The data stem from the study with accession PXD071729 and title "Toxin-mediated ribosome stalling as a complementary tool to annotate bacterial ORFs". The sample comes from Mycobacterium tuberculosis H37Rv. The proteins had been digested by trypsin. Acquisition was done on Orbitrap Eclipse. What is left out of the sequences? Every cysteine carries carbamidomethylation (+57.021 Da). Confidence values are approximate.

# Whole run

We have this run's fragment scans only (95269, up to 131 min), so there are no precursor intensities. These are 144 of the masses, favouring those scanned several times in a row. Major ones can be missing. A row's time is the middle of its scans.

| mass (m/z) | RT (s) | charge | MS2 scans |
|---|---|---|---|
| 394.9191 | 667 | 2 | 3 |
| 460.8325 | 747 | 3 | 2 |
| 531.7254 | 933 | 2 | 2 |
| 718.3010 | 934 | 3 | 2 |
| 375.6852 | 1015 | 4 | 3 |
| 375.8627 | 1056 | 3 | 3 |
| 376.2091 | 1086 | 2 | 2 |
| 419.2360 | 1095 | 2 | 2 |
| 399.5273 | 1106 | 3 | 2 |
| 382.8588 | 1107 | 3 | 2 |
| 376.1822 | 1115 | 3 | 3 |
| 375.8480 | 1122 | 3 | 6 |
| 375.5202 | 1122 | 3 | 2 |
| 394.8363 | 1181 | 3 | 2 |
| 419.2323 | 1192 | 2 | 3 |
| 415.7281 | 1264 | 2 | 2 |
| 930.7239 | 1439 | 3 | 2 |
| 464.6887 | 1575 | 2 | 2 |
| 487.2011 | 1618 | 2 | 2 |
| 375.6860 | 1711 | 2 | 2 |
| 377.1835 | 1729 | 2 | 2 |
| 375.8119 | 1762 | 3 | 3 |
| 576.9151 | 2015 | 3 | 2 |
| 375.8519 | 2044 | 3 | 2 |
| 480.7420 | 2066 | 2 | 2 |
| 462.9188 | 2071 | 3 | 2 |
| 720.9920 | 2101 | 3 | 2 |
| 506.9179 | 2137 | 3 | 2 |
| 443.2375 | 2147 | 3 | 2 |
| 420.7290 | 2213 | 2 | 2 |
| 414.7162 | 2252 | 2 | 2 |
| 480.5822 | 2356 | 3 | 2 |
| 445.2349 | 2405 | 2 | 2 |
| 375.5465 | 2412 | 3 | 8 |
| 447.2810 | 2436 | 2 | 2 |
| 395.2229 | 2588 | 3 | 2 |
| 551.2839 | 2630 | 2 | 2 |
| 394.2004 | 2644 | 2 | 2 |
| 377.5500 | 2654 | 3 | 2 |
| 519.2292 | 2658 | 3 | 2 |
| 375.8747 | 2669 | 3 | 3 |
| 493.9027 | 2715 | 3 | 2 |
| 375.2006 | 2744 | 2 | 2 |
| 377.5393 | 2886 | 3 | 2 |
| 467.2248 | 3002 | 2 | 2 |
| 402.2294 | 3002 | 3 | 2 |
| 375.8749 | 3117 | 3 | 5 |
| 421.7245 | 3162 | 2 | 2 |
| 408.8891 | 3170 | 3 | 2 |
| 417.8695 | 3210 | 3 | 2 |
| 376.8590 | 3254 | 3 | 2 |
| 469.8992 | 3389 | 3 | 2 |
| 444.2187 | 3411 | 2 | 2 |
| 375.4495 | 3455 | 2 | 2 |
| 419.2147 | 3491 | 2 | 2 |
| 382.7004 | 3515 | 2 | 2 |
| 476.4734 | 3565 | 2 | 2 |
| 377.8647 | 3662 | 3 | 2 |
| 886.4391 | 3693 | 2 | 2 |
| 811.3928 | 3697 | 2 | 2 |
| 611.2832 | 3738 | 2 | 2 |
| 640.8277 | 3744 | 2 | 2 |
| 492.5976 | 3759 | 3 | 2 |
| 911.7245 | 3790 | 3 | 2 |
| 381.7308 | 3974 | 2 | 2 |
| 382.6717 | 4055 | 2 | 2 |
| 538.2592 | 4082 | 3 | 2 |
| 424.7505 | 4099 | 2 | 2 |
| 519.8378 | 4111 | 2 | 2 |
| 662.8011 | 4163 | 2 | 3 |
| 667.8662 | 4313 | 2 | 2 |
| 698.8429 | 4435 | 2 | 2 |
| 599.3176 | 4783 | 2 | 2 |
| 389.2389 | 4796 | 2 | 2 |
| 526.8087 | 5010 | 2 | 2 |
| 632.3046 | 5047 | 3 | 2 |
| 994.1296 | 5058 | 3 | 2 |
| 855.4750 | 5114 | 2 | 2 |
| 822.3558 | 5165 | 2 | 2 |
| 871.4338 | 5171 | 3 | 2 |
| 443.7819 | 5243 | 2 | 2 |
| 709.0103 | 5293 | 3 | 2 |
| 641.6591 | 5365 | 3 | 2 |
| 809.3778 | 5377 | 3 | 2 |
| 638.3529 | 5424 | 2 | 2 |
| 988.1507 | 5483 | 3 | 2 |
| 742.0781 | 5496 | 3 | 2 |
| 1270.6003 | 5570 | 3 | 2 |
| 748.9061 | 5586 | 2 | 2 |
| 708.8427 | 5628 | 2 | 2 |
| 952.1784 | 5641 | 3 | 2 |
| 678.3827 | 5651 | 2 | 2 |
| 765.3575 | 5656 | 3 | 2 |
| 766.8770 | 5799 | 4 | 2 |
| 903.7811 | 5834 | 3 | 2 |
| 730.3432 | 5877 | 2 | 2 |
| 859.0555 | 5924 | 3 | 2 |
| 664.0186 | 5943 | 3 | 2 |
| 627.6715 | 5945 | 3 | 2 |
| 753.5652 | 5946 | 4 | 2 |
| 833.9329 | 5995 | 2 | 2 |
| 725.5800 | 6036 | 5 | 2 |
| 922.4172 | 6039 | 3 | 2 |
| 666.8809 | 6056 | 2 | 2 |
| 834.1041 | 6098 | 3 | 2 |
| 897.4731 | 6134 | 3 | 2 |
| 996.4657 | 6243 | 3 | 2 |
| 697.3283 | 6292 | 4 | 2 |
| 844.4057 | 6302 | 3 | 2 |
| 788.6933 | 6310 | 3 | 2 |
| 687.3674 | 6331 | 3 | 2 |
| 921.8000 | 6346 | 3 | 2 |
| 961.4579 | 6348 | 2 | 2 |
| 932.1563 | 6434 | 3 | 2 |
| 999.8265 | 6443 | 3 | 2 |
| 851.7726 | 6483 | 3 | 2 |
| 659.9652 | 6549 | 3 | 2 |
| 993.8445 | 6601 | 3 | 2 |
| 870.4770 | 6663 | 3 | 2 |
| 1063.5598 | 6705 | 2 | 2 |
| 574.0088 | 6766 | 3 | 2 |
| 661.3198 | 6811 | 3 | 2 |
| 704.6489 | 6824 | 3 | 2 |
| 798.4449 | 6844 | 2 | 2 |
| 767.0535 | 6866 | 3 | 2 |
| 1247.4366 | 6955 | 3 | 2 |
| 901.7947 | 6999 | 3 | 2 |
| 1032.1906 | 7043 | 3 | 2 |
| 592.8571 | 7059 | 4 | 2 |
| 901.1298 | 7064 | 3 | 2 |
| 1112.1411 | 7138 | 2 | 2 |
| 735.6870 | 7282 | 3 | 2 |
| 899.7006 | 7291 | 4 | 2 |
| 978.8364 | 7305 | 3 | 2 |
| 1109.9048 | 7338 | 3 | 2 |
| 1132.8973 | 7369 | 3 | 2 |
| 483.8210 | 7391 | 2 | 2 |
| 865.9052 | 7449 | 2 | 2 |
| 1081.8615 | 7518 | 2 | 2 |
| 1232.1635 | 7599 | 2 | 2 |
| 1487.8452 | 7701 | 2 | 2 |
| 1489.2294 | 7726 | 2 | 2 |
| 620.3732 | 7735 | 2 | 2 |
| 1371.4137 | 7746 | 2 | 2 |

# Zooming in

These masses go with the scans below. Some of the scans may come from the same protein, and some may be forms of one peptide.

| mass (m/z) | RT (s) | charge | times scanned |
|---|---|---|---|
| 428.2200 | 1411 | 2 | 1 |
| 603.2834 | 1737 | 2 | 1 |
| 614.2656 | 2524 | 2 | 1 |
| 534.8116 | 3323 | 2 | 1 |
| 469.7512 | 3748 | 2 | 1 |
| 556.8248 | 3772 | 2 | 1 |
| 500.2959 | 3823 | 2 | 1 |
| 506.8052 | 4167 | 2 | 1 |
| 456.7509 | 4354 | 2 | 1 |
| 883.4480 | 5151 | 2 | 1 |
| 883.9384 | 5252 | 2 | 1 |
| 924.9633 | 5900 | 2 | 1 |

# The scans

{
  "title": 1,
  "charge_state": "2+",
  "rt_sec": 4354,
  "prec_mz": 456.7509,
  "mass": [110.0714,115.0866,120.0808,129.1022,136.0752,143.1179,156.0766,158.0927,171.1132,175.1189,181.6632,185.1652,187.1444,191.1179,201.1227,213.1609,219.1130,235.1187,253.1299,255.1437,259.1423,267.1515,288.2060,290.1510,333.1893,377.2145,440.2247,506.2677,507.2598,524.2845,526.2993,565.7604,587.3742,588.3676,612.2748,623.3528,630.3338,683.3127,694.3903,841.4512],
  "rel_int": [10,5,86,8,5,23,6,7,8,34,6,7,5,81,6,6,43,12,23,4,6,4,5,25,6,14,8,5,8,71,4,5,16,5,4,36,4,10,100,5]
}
Proposed sequence: AFAVFTTR - 99%
Protein: Activator of Hsp90 ATPase homologue 1/2-like C-terminal domain-containing protein (Rv2035, O53479)
Assignments: immonium F (120.0808), int(AV-CO) (143.1179), y(1)-NH3 (158.0927), int(AV) (171.1132), y(1) (175.1189), a(2) (191.1179), b(2) (219.1130), y(2)-NH3 (259.1423), b(3) (290.1510), y(3) (377.2145), y(4)-H2O (506.2677), y(4)-NH3 (507.2598), y(4) (524.2845), y(5) (623.3528), y(6) (694.3903), y(7) (841.4512)

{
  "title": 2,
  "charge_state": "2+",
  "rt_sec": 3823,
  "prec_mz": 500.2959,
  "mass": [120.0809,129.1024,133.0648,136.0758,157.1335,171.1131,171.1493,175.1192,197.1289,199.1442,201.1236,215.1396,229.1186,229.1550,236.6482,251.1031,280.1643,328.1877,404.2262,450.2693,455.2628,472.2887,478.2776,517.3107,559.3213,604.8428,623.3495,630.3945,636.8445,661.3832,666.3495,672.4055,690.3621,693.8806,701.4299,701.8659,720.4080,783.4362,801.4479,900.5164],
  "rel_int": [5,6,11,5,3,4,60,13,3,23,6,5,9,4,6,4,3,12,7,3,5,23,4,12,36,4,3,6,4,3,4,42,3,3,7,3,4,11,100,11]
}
Proposed sequence: VVELSPSLR - 99%
Protein: 2'-acyl-2-O-sulfo-trehalose (hydroxy)phthioceranyltransferase PapA1 (papA1, P9WIK9)
Assignments: a(2) (171.1493), y(1) (175.1192), b(2) (199.1442), int(LS) (201.1236), int(VE) (229.1186), y(4)(2+) (236.6482), y(5)(2+) (280.1643), b(3) (328.1877), y(4)-NH3 (455.2628), y(4) (472.2887), y(5) (559.3213), y(6) (672.4055), y(7)-H2O (783.4362), y(7) (801.4479), y(8) (900.5164)

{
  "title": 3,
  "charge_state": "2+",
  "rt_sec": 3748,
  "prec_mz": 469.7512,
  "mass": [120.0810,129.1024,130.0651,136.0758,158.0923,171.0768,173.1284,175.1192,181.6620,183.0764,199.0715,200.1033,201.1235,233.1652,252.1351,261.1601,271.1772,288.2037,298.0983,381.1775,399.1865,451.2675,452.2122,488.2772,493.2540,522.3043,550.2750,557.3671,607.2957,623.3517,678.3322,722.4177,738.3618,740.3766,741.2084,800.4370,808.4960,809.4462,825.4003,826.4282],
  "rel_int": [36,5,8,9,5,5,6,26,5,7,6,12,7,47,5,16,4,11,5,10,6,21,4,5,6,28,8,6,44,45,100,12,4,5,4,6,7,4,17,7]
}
Proposed sequence: ESVTAYLR - 99%
Protein: 2'-acyl-2-O-sulfo-trehalose (hydroxy)phthioceranyltransferase PapA1 (papA1, P9WIK9)
Assignments: immonium Y (136.0758), y(1)-NH3 (158.0923), y(1) (175.1192), b(2)-H2O (199.0715), y(2)-NH3 (271.1772), y(2) (288.2037), b(4)-H2O (399.1865), y(3) (451.2675), y(4) (522.3043), y(5) (623.3517), y(6) (722.4177), y(7) (809.4462)
Further peaks fit a co-eluting peptide: LFAGGGFGGR [z=2] - b(2) (261.1601), y(5) (493.2540), y(6) (550.2750), y(7) (607.2957), y(8) (678.3322), y(9) (825.4003)

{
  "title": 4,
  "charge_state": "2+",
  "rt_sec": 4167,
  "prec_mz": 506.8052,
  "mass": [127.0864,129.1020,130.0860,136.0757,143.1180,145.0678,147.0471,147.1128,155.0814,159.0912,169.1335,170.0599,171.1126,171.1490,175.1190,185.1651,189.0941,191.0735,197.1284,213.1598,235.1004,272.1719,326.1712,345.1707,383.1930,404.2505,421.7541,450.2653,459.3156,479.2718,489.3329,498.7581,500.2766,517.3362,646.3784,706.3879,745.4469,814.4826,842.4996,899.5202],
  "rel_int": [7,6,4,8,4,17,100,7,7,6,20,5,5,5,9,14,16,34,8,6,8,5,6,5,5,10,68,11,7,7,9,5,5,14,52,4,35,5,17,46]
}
Proposed sequence: IGPVELSAVK - 99%
Protein: 2'-acyl-2-O-sulfo-trehalose (hydroxy)phthioceranyltransferase PapA1 (papA1, P9WIK9)
Assignments: int(GP-CO) (127.0864), y(1)-H2O (129.1020), y(1)-NH3 (130.0860), a(2) (143.1180), y(1) (147.1128), int(GP) (155.0814), int(PV-CO) (169.1335), b(2) (171.1126), int(PV) (197.1284), int(PVE) (326.1712), int(GPVE) (383.1930), y(4) (404.2505), y(8)(2+) (421.7541), y(9)(2+) (450.2653), y(5) (517.3362), y(6) (646.3784), y(7) (745.4469), y(8) (842.4996), y(9) (899.5202)

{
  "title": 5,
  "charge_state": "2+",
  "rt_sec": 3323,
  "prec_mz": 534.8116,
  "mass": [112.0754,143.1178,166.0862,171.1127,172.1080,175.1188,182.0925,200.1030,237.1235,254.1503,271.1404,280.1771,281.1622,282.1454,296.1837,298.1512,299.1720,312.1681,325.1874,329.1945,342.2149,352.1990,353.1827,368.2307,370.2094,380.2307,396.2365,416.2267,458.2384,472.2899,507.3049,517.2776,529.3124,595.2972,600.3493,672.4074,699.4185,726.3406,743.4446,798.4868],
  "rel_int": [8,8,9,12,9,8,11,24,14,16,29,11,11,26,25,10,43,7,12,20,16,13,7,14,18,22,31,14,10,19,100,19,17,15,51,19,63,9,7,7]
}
Proposed sequence: VGNVVALSPGR - 99%
Protein: 2'-acyl-2-O-sulfo-trehalose (hydroxy)phthioceranyltransferase PapA1 (papA1, P9WIK9)
Assignments: y(1) (175.1188), b(3) (271.1404), y(3)-NH3 (312.1681), y(3) (329.1945), a(4) (342.2149), b(4)-H2O (352.1990), b(4)-NH3 (353.1827), b(4) (370.2094), y(4) (416.2267), y(5) (529.3124), y(6) (600.3493), y(7) (699.4185), y(8) (798.4868)

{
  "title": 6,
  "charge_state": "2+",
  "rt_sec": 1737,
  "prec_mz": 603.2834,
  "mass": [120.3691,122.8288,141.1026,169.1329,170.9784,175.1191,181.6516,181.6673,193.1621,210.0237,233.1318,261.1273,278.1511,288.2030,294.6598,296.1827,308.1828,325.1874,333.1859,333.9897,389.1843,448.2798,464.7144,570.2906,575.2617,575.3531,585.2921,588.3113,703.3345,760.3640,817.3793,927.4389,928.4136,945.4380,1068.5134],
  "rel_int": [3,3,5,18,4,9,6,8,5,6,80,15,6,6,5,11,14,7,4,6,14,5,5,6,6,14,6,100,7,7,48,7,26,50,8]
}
Proposed sequence: M(+15.99)IQGGDPTGTGR - 99%
Protein: Peptidyl-prolyl cis-trans isomerase A (ppiA, P9WHW3)
Assignments: y(1) (175.1191), a(2) (233.1318), b(2) (261.1273), y(6)(2+) (294.6598), b(3)-CH4SO (325.1874), y(3) (333.1859), b(3) (389.1843), y(10)-NH3(2+) (464.7144), y(6)-H2O (570.2906), y(6) (588.3113), y(7) (703.3345), y(8) (760.3640), y(9) (817.3793), y(10)-H2O (927.4389), y(10)-NH3 (928.4136), y(10) (945.4380)

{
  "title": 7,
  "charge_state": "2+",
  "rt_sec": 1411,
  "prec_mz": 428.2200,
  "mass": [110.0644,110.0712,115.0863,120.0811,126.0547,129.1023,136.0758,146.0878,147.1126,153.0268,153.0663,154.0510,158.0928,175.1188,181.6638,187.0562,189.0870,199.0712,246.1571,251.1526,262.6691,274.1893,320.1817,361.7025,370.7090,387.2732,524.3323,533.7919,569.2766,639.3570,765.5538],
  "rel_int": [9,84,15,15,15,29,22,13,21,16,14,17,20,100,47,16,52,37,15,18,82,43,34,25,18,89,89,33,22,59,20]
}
Proposed sequence: DTDHIVR - 99%
Protein: 2'-acyl-2-O-sulfo-trehalose (hydroxy)phthioceranyltransferase PapA1 (papA1, P9WIK9)
Assignments: immonium H (110.0712), y(1)-NH3 (158.0928), y(1) (175.1188), a(2) (189.0870), b(2)-H2O (199.0712), int(HI) (251.1526), y(4)(2+) (262.6691), y(2) (274.1893), y(5)(2+) (320.1817), y(6)-H2O(2+) (361.7025), y(6)(2+) (370.7090), y(3) (387.2732), y(4) (524.3323), y(5) (639.3570)

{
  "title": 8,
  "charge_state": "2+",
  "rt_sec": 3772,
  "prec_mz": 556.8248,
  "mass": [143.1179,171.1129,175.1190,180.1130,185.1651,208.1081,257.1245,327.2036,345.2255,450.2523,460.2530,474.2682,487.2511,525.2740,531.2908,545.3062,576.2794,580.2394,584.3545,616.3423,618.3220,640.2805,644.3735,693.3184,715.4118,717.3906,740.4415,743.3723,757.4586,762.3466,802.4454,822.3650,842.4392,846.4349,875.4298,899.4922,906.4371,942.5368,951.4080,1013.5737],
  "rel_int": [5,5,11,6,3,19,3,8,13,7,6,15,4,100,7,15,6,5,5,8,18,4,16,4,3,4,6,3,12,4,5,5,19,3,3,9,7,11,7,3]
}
Proposed sequence: VAGQLVAAVER - 99%
Protein: ERCC4 domain-containing protein (Rv2529, P95024)
Assignments: a(2) (143.1179), b(2) (171.1129), y(1) (175.1190), int(AGQ) (257.1245), y(4) (474.2682), y(5) (545.3062), y(6) (644.3735), y(7) (757.4586), y(9) (942.5368), y(10) (1013.5737)
Further peaks fit a co-eluting peptide: AAAPSVAAALDR [z=2] - y(6) (616.3423), y(7) (715.4118), y(8) (802.4454), y(9) (899.4922)

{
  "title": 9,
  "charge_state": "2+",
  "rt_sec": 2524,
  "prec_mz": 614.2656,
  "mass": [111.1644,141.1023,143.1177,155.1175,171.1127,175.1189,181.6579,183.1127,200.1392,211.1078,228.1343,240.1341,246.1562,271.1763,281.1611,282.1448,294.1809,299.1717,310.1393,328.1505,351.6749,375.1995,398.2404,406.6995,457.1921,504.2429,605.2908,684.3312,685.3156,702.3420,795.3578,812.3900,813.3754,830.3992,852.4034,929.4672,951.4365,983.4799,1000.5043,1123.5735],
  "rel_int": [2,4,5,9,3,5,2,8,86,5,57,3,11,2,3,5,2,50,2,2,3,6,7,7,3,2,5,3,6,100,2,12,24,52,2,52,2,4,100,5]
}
Proposed sequence: FESACMAANAR - 60%
Protein: 2'-acyl-2-O-sulfo-trehalose (hydroxy)phthioceranyltransferase PapA1 (papA1, P9WIK9), if the peptide is right
Assignments: y(1) (175.1189), y(2) (246.1562)
Further peaks fit a co-eluting peptide: NIAVQPTEEAR [z=2] - b(2) (228.1343), b(3) (299.1717), y(3) (375.1995), b(4) (398.2404), y(4) (504.2429), y(5) (605.2908), y(6) (702.3420), y(7) (830.3992), y(8) (929.4672), y(9) (1000.5043)

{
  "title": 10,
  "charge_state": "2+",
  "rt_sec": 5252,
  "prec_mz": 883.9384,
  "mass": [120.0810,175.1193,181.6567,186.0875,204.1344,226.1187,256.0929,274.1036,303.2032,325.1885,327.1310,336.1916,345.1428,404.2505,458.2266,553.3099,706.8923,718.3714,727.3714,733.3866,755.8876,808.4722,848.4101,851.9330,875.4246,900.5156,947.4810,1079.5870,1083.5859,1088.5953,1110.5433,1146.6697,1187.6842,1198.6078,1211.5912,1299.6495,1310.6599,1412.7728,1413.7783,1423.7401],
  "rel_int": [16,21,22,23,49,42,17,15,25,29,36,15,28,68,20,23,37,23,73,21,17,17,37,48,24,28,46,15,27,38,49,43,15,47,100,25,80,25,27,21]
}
Proposed sequence: ANAGPGTN(+0.98)GSQFFITVGK - 99%
Protein: Peptidyl-prolyl cis-trans isomerase A (ppiA, P9WHW3)
Assignments: immonium F (120.0810), b(2) (186.0875), y(2) (204.1344), int(AGP) (226.1187), int(GTN(+0.98)-H2O) (256.0929), int(GTN(+0.98)) (274.1036), y(3) (303.2032), y(4) (404.2505), y(14)-H2O(2+) (718.3714), y(14)(2+) (727.3714), y(15)(2+) (755.8876), parent-NH3(2+) (875.4246), y(10) (1083.5859), y(11) (1198.6078), y(12) (1299.6495)

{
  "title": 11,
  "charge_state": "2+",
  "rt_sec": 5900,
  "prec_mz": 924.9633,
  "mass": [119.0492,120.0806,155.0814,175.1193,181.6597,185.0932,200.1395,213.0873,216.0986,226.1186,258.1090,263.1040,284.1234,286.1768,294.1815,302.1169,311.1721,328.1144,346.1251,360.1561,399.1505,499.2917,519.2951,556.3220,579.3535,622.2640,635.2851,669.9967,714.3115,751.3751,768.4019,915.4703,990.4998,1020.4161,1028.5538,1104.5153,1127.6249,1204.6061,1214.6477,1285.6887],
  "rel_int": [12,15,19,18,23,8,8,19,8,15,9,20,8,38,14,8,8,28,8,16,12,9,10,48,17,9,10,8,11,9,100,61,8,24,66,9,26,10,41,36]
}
Proposed sequence: FDETAASVLFPDNPVAR - 99%
Protein: 2'-acyl-2-O-sulfo-trehalose (hydroxy)phthioceranyltransferase PapA1 (papA1, P9WIK9)
Assignments: immonium F (120.0806), y(1) (175.1193), int(PD-CO) (185.0932), int(PD) (213.0873), b(2) (263.1040), int(NPV) (311.1721), int(DET-H2O) (328.1144), int(DET) (346.1251), int(FPD) (360.1561), y(5) (556.3220), y(7)-NH3 (751.3751), y(7) (768.4019), y(8) (915.4703), y(9) (1028.5538), y(10) (1127.6249), y(11) (1214.6477), y(12) (1285.6887)

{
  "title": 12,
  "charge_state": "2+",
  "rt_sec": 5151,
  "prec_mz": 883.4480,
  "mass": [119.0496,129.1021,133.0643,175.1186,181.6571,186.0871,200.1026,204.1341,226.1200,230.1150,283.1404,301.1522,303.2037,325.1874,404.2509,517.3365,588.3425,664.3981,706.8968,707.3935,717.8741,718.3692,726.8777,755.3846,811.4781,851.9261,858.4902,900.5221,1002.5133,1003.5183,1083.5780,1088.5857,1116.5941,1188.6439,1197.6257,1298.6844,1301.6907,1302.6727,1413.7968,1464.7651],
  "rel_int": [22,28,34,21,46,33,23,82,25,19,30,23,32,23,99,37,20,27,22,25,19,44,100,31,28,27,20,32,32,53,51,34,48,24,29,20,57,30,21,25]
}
Compared with scan 10, this peptide measures about 0.98 Da lighter. Shared peaks include that scan's b(2), y(2), y(3), y(4) and y(10). Shifted by that mass, divided by the ion's charge: that scan's y(11) to 1197.6257, y(12) to 1298.6844, y(14)(2+) to 726.8777, y(15)(2+) to 755.3846.
Proposed sequence: ANAGPGTNGSQFFITVGK - 99%
Protein: Peptidyl-prolyl cis-trans isomerase A (ppiA, P9WHW3)
Assignments: y(1)-H2O (129.1021), b(2) (186.0871), y(2) (204.1341), int(AGP) (226.1200), int(AGPG) (283.1404), y(3) (303.2037), y(4) (404.2509), y(5) (517.3365), y(6) (664.3981), y(14)-H2O(2+) (717.8741), y(14)-NH3(2+) (718.3692), y(14)(2+) (726.8777), y(15)(2+) (755.3846), y(7) (811.4781), y(10) (1083.5780), y(11) (1197.6257), y(12) (1298.6844)

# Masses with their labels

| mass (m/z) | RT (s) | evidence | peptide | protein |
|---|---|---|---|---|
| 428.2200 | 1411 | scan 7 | DTDHIVR | papA1 |
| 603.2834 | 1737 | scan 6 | M(+15.99)IQGGDPTGTGR | ppiA |
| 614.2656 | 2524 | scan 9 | FESACMAANAR (uncertain) | papA1, if the peptide is right |
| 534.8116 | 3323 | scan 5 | VGNVVALSPGR | papA1 |
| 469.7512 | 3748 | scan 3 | ESVTAYLR | papA1 |
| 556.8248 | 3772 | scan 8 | VAGQLVAAVER | ERCC4 domain-containing protein (P95024) |
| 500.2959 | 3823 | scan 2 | VVELSPSLR | papA1 |
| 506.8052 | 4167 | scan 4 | IGPVELSAVK | papA1 |
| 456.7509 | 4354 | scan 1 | AFAVFTTR | Activator of Hsp90 ATPase homologue 1/2-like C-terminal domain-containing protein (O53479) |
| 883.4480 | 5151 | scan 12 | ANAGPGTNGSQFFITVGK | ppiA |
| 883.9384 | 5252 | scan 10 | ANAGPGTN(+0.98)GSQFFITVGK | ppiA |
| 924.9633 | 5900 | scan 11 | FDETAASVLFPDNPVAR | papA1 |

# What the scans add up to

- Scans 2, 3, 4, 5, 7 and 11: 6 peptides of 2'-acyl-2-O-sulfo-trehalose (hydroxy)phthioceranyltransferase PapA1 (papA1, P9WIK9). These scans cover residues 3-12, 106-112, 367-375, 425-449 and 467-477 of its 511 residues. Scan 9 may belong here too.
- Scans 6, 10 and 12: 2 peptides of Peptidyl-prolyl cis-trans isomerase A (ppiA, P9WHW3). These scans cover residues 79-90 and 116-133 of its 182 residues.